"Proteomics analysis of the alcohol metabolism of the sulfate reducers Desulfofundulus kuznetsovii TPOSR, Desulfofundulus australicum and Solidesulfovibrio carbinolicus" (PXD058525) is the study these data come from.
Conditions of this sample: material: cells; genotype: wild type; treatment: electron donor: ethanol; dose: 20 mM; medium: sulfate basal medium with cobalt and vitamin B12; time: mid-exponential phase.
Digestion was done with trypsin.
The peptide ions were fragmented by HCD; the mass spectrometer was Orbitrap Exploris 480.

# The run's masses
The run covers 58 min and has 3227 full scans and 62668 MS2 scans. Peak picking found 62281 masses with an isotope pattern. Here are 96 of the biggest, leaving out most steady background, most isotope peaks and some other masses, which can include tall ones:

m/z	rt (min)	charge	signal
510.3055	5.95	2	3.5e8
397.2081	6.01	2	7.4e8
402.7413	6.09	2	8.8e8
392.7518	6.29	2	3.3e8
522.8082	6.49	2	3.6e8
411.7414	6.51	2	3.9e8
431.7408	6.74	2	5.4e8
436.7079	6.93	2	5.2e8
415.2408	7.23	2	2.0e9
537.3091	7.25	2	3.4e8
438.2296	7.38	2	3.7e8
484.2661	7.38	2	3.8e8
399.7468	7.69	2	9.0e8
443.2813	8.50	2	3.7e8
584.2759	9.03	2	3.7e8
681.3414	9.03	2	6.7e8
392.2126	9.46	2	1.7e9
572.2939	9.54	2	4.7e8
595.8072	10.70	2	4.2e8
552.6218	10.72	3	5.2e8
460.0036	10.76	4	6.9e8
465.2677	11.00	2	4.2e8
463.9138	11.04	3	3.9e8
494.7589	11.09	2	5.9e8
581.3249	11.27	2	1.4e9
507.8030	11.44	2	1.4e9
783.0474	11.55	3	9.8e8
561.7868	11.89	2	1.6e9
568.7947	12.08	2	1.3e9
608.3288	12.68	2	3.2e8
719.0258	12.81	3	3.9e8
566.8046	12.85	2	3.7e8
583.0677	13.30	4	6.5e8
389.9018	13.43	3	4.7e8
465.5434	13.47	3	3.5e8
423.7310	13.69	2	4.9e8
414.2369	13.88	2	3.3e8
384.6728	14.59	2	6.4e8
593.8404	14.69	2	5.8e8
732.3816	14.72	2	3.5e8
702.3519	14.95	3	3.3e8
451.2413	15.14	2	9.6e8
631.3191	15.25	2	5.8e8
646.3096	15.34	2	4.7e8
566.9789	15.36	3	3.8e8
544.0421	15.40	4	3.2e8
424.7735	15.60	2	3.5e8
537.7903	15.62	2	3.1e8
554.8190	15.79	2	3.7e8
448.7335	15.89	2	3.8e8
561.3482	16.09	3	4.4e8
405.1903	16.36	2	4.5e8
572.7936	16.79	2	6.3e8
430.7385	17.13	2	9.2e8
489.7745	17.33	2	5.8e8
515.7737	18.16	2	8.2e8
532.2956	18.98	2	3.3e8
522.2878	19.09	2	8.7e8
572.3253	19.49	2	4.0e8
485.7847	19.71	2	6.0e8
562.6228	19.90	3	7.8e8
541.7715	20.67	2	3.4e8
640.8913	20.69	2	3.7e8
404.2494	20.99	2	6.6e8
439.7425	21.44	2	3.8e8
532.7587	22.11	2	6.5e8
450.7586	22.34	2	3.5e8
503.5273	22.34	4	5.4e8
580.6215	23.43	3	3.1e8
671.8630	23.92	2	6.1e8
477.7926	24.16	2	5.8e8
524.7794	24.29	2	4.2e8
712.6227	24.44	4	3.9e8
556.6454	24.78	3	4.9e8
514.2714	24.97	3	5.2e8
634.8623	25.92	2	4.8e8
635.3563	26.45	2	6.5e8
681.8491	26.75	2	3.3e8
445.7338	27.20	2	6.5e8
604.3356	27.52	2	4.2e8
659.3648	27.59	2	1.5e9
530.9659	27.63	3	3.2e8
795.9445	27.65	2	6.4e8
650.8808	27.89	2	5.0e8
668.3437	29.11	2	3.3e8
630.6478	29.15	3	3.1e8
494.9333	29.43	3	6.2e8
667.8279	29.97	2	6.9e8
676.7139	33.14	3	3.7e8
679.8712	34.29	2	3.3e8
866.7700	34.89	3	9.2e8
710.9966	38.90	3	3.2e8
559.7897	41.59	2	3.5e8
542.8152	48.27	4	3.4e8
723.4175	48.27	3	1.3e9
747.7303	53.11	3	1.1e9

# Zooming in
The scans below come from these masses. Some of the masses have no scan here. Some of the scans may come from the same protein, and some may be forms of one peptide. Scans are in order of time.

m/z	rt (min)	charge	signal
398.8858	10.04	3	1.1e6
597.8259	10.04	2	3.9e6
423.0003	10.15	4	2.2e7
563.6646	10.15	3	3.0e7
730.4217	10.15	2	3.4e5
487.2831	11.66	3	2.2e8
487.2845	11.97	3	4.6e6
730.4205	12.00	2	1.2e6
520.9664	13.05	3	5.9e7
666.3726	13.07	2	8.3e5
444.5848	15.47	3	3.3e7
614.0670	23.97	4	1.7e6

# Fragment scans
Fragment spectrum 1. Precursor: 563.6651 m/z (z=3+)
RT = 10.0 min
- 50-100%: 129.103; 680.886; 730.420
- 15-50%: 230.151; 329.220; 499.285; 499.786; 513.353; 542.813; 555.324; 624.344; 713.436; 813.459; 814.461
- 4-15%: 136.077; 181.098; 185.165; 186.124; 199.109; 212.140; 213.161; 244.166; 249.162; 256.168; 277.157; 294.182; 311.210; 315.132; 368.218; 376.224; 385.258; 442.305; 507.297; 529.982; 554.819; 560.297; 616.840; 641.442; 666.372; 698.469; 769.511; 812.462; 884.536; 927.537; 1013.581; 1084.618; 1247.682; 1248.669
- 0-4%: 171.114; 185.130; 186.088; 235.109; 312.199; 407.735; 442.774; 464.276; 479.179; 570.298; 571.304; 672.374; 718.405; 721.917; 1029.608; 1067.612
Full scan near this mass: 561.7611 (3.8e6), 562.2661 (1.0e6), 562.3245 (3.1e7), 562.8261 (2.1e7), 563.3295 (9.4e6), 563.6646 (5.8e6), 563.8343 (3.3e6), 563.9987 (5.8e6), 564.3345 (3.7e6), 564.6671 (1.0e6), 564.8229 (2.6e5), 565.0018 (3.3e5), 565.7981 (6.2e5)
Peak labels:
- 513.35: y4
- 698.47: y6 +GK
- 769.51: y7 +A
- 385.26: y7^2
- 884.54: y8 +D
- 442.77: y8^2
- 1013.58: y9 +E
- 507.30: y9^2
- 1084.62: y10 +A
- 542.81: y10^2
- 1247.68: y11 +Y
- 624.34: y11^2
- 680.89: y12^2 +L
- 730.42: y13^2 +V
- 529.98: y14^3 +K
- 230.15: b2 +TK
- 329.22: b3 +V
- 442.31: b4 +L
- 129.10: y1-H2O
- 672.37: y12-NH3^2
- 212.14: b2-H2O
- 311.21: b3-H2O
- 294.18: b5-H2O^2
- 185.17: int VL-CO
- 186.12: int GK
- 213.16: int VL
- 235.11: int YA
- 249.16: int LY-CO
- 277.16: int LY
- 376.22: int VLY
- 479.18: int YAED
- 136.08: immonium Y
Plausible peptides:
1) TKVLYAEDAGKPLRK (99%)

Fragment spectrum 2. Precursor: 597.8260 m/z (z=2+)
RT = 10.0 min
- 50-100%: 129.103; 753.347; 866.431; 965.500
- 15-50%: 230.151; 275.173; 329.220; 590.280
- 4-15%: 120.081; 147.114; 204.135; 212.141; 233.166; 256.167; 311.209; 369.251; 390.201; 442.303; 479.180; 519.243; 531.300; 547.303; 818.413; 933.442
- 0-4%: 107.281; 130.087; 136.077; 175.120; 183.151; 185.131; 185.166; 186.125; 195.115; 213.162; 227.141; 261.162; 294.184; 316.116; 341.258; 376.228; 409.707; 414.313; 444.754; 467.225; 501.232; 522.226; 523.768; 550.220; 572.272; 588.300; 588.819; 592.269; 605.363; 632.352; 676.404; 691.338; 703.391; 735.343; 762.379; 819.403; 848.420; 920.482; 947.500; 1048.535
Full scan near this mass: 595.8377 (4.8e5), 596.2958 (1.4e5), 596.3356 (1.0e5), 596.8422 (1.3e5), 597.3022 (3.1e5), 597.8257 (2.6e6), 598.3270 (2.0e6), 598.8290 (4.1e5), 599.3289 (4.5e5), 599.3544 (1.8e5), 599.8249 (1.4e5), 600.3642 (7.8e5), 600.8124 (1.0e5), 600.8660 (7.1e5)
Against scan 1, the neutral mass is about 494.34 Da lighter. Shared peaks include that scan's b2, b3 and b4. Moved by the same mass: scan 1's y6 to 204.14 (y2 here), y7 to 275.17 (y3 here), y8 to 390.20 (y4 here), y9 to 519.24 (y5 here), y10 to 590.28 (y6 here).
Peak labels:
- 147.11: y1 +K
- 204.14: y2 +G
- 275.17: y3 +A
- 390.20: y4 +D
- 519.24: y5 +E
- 590.28: y6 +A
- 753.35: y7 +Y
- 866.43: y8 +L
- 965.50: y9 +V
- 547.30: y10^2 +K
- 230.15: b2 +TK
- 329.22: b3 +V
- 442.30: b4 +L
- 605.36: b5 +Y
- 676.40: b6 +A
- 920.48: b8 +ED
- 1048.54: b10 +AG
- 129.10: y1-H2O
- 130.09: y1-NH3
- 186.13: y2-H2O
- 501.23: y5-H2O
- 572.27: y6-H2O
- 848.42: y8-H2O
- 212.14: b2-H2O
- 311.21: b3-H2O
- 294.18: b5-H2O^2
- 414.31: a4
- 588.82: precursor-H2O^2
- 185.17: int VL-CO
- 213.16: int VL
- 316.12: int AED
- 341.26: int KVL
- 376.23: int VLY
- 479.18: int YAED
- 136.08: immonium Y
Plausible peptides:
1) TKVLYAEDAGK (99%)

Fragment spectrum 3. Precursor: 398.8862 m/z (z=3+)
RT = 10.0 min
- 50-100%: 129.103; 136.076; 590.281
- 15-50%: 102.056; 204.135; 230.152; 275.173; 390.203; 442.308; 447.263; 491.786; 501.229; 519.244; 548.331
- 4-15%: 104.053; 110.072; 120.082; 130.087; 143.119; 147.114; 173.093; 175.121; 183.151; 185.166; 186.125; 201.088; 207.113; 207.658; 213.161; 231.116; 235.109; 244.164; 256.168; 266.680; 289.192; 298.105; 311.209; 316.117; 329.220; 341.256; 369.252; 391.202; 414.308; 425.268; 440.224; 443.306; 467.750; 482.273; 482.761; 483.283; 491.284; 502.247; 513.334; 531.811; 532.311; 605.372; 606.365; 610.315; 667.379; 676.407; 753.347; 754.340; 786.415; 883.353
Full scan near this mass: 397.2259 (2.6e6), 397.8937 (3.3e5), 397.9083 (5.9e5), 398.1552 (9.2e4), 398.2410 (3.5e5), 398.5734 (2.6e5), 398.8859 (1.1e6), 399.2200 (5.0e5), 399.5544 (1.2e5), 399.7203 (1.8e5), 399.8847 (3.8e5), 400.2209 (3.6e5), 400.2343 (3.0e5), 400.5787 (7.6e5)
The same neutral mass as scan 2, at another charge and at about the same time. Shared peaks include that scan's b6, y1, y2, y3, y4, y5, y6 and y7.
Peak labels:
- 147.11: y1 +K
- 204.14: y2 +G
- 275.17: y3 +A
- 390.20: y4 +D
- 519.24: y5 +E
- 590.28: y6 +A
- 753.35: y7 +Y
- 230.15: b2 +TK
- 329.22: b3 +V
- 442.31: b4 +L
- 605.37: b5 +Y
- 676.41: b6 +A
- 129.10: y1-H2O
- 130.09: y1-NH3
- 186.13: y2-H2O
- 501.23: y5-H2O
- 311.21: b3-H2O
- 414.31: a4
- 173.09: int AE-CO
- 185.17: int VL-CO
- 201.09: int AE
- 207.11: int YA-CO
- 213.16: int VL
- 235.11: int YA
- 298.11: int AED-H2O
- 316.12: int AED
- 341.26: int KVL
- 447.26: int VLYA
- 102.06: immonium E
- 136.08: immonium Y
Plausible peptides:
1) TKVLYAEDAGK (99%)

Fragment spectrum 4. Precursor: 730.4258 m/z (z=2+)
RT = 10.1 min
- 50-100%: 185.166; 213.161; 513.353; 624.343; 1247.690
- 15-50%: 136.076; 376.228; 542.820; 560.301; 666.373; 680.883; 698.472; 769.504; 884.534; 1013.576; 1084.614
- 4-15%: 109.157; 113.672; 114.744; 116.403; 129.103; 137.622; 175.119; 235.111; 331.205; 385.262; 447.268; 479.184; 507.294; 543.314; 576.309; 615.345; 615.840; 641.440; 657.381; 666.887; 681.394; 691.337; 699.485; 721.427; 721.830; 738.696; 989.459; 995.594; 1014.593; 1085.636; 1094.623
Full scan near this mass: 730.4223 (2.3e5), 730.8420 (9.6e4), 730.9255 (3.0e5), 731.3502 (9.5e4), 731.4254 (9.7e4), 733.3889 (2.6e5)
Relative to scan 1, this peptide measures about 229.14 Da lighter. Recurring here: that scan's y8, y9, y9^2, y10, y10^2, y11, y11^2 and y12^2.
Peak labels:
- 513.35: y4
- 641.44: y5 +K
- 698.47: y6 +G
- 769.50: y7 +A
- 385.26: y7^2
- 884.53: y8 +D
- 1013.58: y9 +E
- 507.29: y9^2
- 1084.61: y10 +A
- 542.82: y10^2
- 1247.69: y11 +Y
- 624.34: y11^2
- 680.88: y12^2 +L
- 213.16: b2 +VL
- 376.23: b3 +Y
- 447.27: b4 +A
- 576.31: b5 +E
- 691.34: b6 +D
- 657.38: b12^2
- 129.10: y1-H2O
- 615.35: y11-H2O^2
- 615.84: y11-NH3^2
- 185.17: a2
- 721.43: precursor-H2O^2
- 235.11: int YA
- 479.18: int YAED
- 136.08: immonium Y
Plausible peptides:
1) VLYAEDAGKPLRK (99%)

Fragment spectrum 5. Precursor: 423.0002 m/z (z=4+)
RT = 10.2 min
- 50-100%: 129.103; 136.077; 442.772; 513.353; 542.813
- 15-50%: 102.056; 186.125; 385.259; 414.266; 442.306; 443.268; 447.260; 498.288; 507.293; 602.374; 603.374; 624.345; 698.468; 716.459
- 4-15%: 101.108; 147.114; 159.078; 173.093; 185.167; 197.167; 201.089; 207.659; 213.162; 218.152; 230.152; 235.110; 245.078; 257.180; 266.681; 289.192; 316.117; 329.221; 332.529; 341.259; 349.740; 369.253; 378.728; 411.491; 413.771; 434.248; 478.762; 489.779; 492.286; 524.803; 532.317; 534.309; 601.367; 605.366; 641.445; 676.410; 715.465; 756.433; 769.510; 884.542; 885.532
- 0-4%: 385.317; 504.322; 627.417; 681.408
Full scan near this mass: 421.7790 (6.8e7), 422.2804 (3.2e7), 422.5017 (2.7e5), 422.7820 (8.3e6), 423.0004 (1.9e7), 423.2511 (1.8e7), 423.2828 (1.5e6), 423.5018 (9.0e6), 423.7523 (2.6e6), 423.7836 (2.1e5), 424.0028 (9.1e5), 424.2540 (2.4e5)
The same neutral mass as scan 1, at another charge and at about the same time. Recurring here: that scan's y6, y7, y7^2, y8, y8^2, y9^2, y10^2 and y11^2.
Peak labels:
- 147.11: y1 +K
- 513.35: y4 +PLR
- 257.18: y4^2
- 641.45: y5 +K
- 698.47: y6 +G
- 349.74: y6^2
- 769.51: y7 +A
- 385.26: y7^2
- 884.54: y8 +D
- 442.77: y8^2
- 507.29: y9^2 +E
- 542.81: y10^2 +A
- 624.35: y11^2 +Y
- 230.15: b2 +TK
- 329.22: b3 +V
- 442.31: b4 +L
- 605.37: b5 +Y
- 676.41: b6 +A
- 129.10: y1-H2O
- 498.29: y9-H2O^2
- 173.09: int AE-CO
- 185.17: int VL-CO
- 186.13: int GK
- 201.09: int AE
- 213.16: int VL
- 235.11: int YA
- 245.08: int ED
- 316.12: int AED
- 341.26: int KVL
- 447.26: int VLYA
- 504.32: int KVLY
- 101.11: immonium K
- 102.06: immonium E
- 136.08: immonium Y
Plausible peptides:
1) TKVLYAEDAGKPLRK (99%)

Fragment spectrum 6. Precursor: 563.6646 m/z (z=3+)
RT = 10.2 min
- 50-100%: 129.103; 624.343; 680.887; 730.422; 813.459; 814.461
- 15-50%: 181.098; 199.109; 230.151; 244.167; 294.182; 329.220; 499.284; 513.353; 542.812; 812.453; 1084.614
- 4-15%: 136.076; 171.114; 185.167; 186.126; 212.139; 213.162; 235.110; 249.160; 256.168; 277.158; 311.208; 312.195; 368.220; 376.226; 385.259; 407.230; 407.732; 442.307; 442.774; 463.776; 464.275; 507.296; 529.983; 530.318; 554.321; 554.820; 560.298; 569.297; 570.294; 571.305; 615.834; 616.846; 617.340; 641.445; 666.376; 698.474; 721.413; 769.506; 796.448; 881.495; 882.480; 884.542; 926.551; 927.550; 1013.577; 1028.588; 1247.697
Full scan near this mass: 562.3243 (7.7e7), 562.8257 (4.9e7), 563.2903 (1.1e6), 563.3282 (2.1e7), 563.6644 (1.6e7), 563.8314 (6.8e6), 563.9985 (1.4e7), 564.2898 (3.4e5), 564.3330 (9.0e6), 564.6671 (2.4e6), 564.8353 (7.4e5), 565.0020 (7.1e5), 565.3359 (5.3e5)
Same neutral mass as scan 5, at another charge and at about the same time. Recurring here: that scan's y6, y7, y7^2, y8, y8^2, y9^2, y10^2 and y11^2.
Peak labels:
- 513.35: y4
- 641.45: y5 +K
- 698.47: y6 +G
- 769.51: y7 +A
- 385.26: y7^2
- 884.54: y8 +D
- 442.77: y8^2
- 1013.58: y9 +E
- 507.30: y9^2
- 1084.61: y10 +A
- 542.81: y10^2
- 1247.70: y11 +Y
- 624.34: y11^2
- 680.89: y12^2 +L
- 730.42: y13^2 +V
- 529.98: y14^3 +K
- 230.15: b2 +TK
- 329.22: b3 +V
- 442.31: b4 +L
- 129.10: y1-H2O
- 615.83: y11-NH3^2
- 721.41: y13-H2O^2
- 212.14: b2-H2O
- 311.21: b3-H2O
- 312.20: b3-NH3
- 294.18: b5-H2O^2
- 185.17: int VL-CO
- 186.13: int GK
- 213.16: int VL
- 235.11: int YA
- 249.16: int LY-CO
- 277.16: int LY
- 376.23: int VLY
- 136.08: immonium Y
- 530.32: y14^3 13C
Plausible peptides:
1) TKVLYAEDAGKPLRK (99%)

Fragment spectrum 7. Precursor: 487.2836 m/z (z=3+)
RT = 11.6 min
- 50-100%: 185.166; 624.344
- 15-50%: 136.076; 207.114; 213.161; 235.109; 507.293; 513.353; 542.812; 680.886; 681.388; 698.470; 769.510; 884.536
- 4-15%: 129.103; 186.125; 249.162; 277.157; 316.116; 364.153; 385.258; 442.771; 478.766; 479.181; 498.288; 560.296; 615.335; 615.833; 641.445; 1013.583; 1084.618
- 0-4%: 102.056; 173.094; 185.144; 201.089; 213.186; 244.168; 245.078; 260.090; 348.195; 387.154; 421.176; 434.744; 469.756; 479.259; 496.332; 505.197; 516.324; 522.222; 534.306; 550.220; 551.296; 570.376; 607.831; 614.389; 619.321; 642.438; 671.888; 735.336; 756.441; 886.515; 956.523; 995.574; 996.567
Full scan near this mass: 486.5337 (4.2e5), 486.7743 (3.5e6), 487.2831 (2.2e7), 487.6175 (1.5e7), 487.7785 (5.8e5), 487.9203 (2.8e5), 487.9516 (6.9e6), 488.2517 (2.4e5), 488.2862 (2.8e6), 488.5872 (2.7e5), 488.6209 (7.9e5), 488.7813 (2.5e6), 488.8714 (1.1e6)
The same neutral mass as scan 4, at another charge. The peaks in common include scan 4's y7^2, y8, y9, y9^2, y10, y10^2, y11^2 and y12^2.
Peak labels:
- 513.35: y4
- 641.45: y5 +K
- 698.47: y6 +G
- 769.51: y7 +A
- 385.26: y7^2
- 884.54: y8 +D
- 442.77: y8^2
- 1013.58: y9 +E
- 507.29: y9^2
- 1084.62: y10 +A
- 542.81: y10^2
- 624.34: y11^2 +Y
- 680.89: y12^2 +L
- 213.16: b2 +VL
- 129.10: y1-H2O
- 496.33: y4-NH3
- 995.57: y9-H2O
- 498.29: y9-H2O^2
- 615.34: y11-H2O^2
- 615.83: y11-NH3^2
- 185.17: a2
- 173.09: int AE-CO
- 186.13: int GK
- 201.09: int AE
- 207.11: int YA-CO
- 235.11: int YA
- 245.08: int ED
- 249.16: int LY-CO
- 277.16: int LY
- 316.12: int AED
- 348.20: int LYA
- 364.15: int YAE
- 387.15: int AEDA
- 479.18: int YAED
- 102.06: immonium E
- 136.08: immonium Y
- 681.39: y12^2 13C
Plausible peptides:
1) VLYAEDAGKPLRK (99%)

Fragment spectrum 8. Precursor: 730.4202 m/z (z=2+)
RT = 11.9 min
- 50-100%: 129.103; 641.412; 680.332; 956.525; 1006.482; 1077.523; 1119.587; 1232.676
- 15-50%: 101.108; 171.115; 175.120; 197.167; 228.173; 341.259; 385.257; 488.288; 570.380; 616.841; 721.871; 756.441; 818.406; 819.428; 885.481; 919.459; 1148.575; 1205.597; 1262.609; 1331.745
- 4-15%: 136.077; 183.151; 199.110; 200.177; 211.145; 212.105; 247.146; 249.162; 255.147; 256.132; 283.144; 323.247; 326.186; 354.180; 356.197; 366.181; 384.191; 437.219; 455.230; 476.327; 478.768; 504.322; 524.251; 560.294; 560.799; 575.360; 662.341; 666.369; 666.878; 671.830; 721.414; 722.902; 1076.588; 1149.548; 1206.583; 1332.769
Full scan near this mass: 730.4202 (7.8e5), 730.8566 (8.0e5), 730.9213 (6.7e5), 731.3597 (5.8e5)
Peak labels:
- 175.12: y1 +R
- 385.26: y3 +PL
- 570.38: y5 +GK
- 641.41: y6 +A
- 756.44: y7 +D
- 885.48: y8 +E
- 956.53: y9 +A
- 478.77: y9^2
- 1119.59: y10 +Y
- 560.29: y10^2
- 1232.68: y11 +L
- 616.84: y11^2
- 1331.75: y12 +V
- 666.37: y12^2
- 228.17: b2 +KV
- 341.26: b3 +L
- 504.32: b4 +Y
- 575.36: b5 +A
- 819.43: b7 +ED
- 211.15: b2-NH3
- 323.25: b3-H2O
- 437.22: b8-NH3^2
- 101.11: a1
- 200.18: a2
- 476.33: a4
- 721.41: precursor-H2O^2
- 136.08: immonium Y
- 560.80: y10^2 13C
Plausible peptides:
1) KVLYAEDAGKPLR (99%)

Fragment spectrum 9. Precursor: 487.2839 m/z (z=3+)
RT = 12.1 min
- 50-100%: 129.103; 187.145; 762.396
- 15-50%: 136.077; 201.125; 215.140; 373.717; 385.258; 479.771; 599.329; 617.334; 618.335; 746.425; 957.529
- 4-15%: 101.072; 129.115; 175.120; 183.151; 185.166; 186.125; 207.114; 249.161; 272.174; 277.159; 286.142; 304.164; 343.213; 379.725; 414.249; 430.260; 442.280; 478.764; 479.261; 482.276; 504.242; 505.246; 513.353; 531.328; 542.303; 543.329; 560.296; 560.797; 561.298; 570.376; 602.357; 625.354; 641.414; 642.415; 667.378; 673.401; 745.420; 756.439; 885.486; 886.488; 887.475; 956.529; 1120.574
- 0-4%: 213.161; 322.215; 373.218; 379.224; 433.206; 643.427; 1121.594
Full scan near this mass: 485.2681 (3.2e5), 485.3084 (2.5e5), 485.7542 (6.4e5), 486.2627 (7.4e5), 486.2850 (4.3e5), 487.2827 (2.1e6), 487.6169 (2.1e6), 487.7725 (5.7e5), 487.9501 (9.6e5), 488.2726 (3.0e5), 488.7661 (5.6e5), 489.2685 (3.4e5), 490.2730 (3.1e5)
The same neutral mass as scan 8, in a different charge state and at about the same time. Shared peaks include scan 8's y3, y5, y6, y7, y8, y9, y9^2 and y10^2.
Peak labels:
- 175.12: y1 +R
- 385.26: y3 +PL
- 513.35: y4 +K
- 570.38: y5 +G
- 641.41: y6 +A
- 756.44: y7 +D
- 885.49: y8 +E
- 956.53: y9 +A
- 478.76: y9^2
- 560.30: y10^2 +Y
- 129.12: immonium R
- 136.08: immonium Y
Plausible peptides:
1) KVLYAEDAGKPLR (90%)

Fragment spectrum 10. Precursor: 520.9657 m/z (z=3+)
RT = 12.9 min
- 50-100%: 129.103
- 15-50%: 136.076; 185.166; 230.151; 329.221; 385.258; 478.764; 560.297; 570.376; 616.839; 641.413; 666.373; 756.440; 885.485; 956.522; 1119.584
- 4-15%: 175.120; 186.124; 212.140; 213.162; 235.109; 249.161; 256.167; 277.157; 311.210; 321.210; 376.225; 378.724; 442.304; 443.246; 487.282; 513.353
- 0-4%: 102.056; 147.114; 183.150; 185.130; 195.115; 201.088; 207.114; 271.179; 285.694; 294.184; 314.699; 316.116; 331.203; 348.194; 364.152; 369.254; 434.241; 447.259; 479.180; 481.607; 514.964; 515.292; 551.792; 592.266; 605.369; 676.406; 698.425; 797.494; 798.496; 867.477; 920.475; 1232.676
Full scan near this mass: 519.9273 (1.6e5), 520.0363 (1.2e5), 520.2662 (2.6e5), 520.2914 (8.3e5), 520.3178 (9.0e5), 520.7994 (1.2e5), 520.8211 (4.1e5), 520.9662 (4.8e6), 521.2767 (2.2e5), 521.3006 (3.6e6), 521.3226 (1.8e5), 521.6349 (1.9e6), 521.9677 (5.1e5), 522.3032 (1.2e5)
Against scan 9, the neutral mass is about 101.05 Da heavier. Shared peaks include scan 9's y4, y5, y6, y7, y8, y9, y9^2 and y10^2.
Peak labels:
- 175.12: y1 +R
- 385.26: y3 +PL
- 513.35: y4 +K
- 570.38: y5 +G
- 285.69: y5^2
- 641.41: y6 +A
- 321.21: y6^2
- 756.44: y7 +D
- 378.72: y7^2
- 885.49: y8 +E
- 443.25: y8^2
- 956.52: y9 +A
- 478.76: y9^2
- 1119.58: y10 +Y
- 560.30: y10^2
- 1232.68: y11 +L
- 616.84: y11^2
- 666.37: y12^2 +V
- 487.28: y13^3 +K
- 230.15: b2 +TK
- 329.22: b3 +V
- 442.30: b4 +L
- 605.37: b5 +Y
- 676.41: b6 +A
- 920.48: b8 +ED
- 271.18: y2-NH3
- 867.48: y8-H2O
- 434.24: y8-H2O^2
- 212.14: b2-H2O
- 311.21: b3-H2O
- 294.18: b5-H2O^2
- 514.96: precursor-H2O^3
- 515.29: precursor-NH3^3
- 185.17: int VL-CO
- 186.12: int GK
- 201.09: int AE
- 207.11: int YA-CO
- 213.16: int VL
- 235.11: int YA
- 249.16: int LY-CO
- 277.16: int LY
- 316.12: int AED
- 348.19: int LYA
- 364.15: int YAE
- 376.23: int VLY
- 447.26: int VLYA
- 479.18: int YAED
- 102.06: immonium E
- 136.08: immonium Y
Plausible peptides:
1) TKVLYAEDAGKPLR (99%)

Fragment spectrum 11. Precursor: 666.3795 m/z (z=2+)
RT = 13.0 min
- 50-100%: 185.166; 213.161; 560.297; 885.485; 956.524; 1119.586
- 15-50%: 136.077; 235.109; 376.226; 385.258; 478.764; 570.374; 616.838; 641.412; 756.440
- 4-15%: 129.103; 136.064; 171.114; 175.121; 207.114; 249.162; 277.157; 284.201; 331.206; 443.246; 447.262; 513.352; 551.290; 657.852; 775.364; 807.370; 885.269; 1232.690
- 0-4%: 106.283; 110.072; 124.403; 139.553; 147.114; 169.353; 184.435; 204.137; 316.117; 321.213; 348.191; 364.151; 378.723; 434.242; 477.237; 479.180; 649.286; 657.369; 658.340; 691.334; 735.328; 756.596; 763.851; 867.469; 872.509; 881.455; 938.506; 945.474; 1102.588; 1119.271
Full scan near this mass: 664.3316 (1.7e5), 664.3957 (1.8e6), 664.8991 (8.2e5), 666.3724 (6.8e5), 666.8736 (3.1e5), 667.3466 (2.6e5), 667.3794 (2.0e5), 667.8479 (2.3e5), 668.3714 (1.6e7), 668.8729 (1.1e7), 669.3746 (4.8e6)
Relative to scan 8, the neutral mass is about 128.08 Da lighter. Shared peaks include that scan's y6, y7, y8, y9, y9^2, y10, y10^2 and y11^2. Moved by the same mass: scan 8's b7 to 691.33 (b6 here).
Peak labels:
- 175.12: y1 +R
- 385.26: y3 +PL
- 513.35: y4 +K
- 570.37: y5 +G
- 641.41: y6 +A
- 321.21: y6^2
- 756.44: y7 +D
- 378.72: y7^2
- 885.49: y8 +E
- 443.25: y8^2
- 956.52: y9 +A
- 478.76: y9^2
- 1119.59: y10 +Y
- 560.30: y10^2
- 616.84: y11^2 +L
- 213.16: b2 +VL
- 376.23: b3 +Y
- 447.26: b4 +A
- 691.33: b6 +ED
- 867.47: y8-H2O
- 434.24: y8-H2O^2
- 938.51: y9-H2O
- 551.29: y10-H2O^2
- 185.17: a2
- 657.37: precursor-H2O^2
- 207.11: int YA-CO
- 235.11: int YA
- 249.16: int LY-CO
- 277.16: int LY
- 316.12: int AED
- 364.15: int YAE
- 477.24: int LYAE
- 479.18: int YAED
- 136.08: immonium Y
Plausible peptides:
1) VLYAEDAGKPLR (90%)

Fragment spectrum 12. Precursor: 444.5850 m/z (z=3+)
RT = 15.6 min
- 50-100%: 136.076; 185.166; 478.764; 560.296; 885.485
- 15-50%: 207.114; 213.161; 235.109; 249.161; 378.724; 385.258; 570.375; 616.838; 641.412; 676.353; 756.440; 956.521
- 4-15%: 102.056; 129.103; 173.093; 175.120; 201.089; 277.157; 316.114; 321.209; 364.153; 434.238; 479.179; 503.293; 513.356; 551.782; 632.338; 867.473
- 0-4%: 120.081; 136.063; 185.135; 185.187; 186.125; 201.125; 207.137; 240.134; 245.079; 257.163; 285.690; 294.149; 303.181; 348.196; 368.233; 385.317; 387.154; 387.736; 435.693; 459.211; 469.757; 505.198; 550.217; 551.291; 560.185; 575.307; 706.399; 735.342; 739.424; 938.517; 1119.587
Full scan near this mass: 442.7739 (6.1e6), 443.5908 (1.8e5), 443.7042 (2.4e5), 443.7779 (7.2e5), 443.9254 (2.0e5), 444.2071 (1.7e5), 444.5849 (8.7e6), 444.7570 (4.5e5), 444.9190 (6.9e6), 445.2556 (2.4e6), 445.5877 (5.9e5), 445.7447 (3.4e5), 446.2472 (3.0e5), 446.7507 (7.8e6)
The same neutral mass as scan 11, in a different charge state, but 3 min later. The peaks in common include scan 11's y7, y7^2, y8, y9, y9^2, y10, y10^2 and y11^2.
Peak labels:
- 175.12: y1 +R
- 385.26: y3 +PL
- 513.36: y4 +K
- 570.38: y5 +G
- 285.69: y5^2
- 641.41: y6 +A
- 321.21: y6^2
- 756.44: y7 +D
- 378.72: y7^2
- 885.49: y8 +E
- 956.52: y9 +A
- 478.76: y9^2
- 1119.59: y10 +Y
- 560.30: y10^2
- 616.84: y11^2 +L
- 213.16: b2 +VL
- 368.23: y3-NH3
- 867.47: y8-H2O
- 434.24: y8-H2O^2
- 938.52: y9-H2O
- 469.76: y9-H2O^2
- 551.29: y10-H2O^2
- 551.78: y10-NH3^2
- 185.17: a2
- 173.09: int AE-CO
- 186.13: int GK
- 201.09: int AE
- 207.11: int YA-CO
- 235.11: int YA
- 245.08: int ED
- 249.16: int LY-CO
- 257.16: int AGK
- 277.16: int LY
- 316.11: int AED
- 348.20: int LYA
- 364.15: int YAE
- 387.15: int AEDA
- 479.18: int YAED
- 102.06: immonium E
- 136.08: immonium Y
Plausible peptides:
1) VLYAEDAGKPLR (99%)

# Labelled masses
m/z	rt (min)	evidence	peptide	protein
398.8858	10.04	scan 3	TKVLYAEDAGK	NADH:ubiquinone oxidoreductase (A0A4V0YQC9)
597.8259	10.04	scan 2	TKVLYAEDAGK	NADH:ubiquinone oxidoreductase (A0A4V0YQC9)
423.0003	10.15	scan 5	TKVLYAEDAGKPLRK	NADH:ubiquinone oxidoreductase (A0A4V0YQC9)
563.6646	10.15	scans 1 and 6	TKVLYAEDAGKPLRK	NADH:ubiquinone oxidoreductase (A0A4V0YQC9)
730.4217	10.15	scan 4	VLYAEDAGKPLRK	NADH:ubiquinone oxidoreductase (A0A4V0YQC9)
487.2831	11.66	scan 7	VLYAEDAGKPLRK	NADH:ubiquinone oxidoreductase (A0A4V0YQC9)
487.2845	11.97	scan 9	KVLYAEDAGKPLR	NADH:ubiquinone oxidoreductase (A0A4V0YQC9)
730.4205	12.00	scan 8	KVLYAEDAGKPLR	NADH:ubiquinone oxidoreductase (A0A4V0YQC9)
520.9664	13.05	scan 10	TKVLYAEDAGKPLR	NADH:ubiquinone oxidoreductase (A0A4V0YQC9)
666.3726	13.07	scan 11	VLYAEDAGKPLR	NADH:ubiquinone oxidoreductase (A0A4V0YQC9)
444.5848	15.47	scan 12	VLYAEDAGKPLR	NADH:ubiquinone oxidoreductase (A0A4V0YQC9)
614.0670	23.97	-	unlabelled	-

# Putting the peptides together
- Scans 1, 2, 3, 4, 5, 6, 7, 8, 9, 10, 11 and 12: 6 peptides of NADH:ubiquinone oxidoreductase (C3Y92_00840, A0A4V0YQC9, Solidesulfovibrio carbinolicus). These scans cover residues 534-548 of its 585 residues.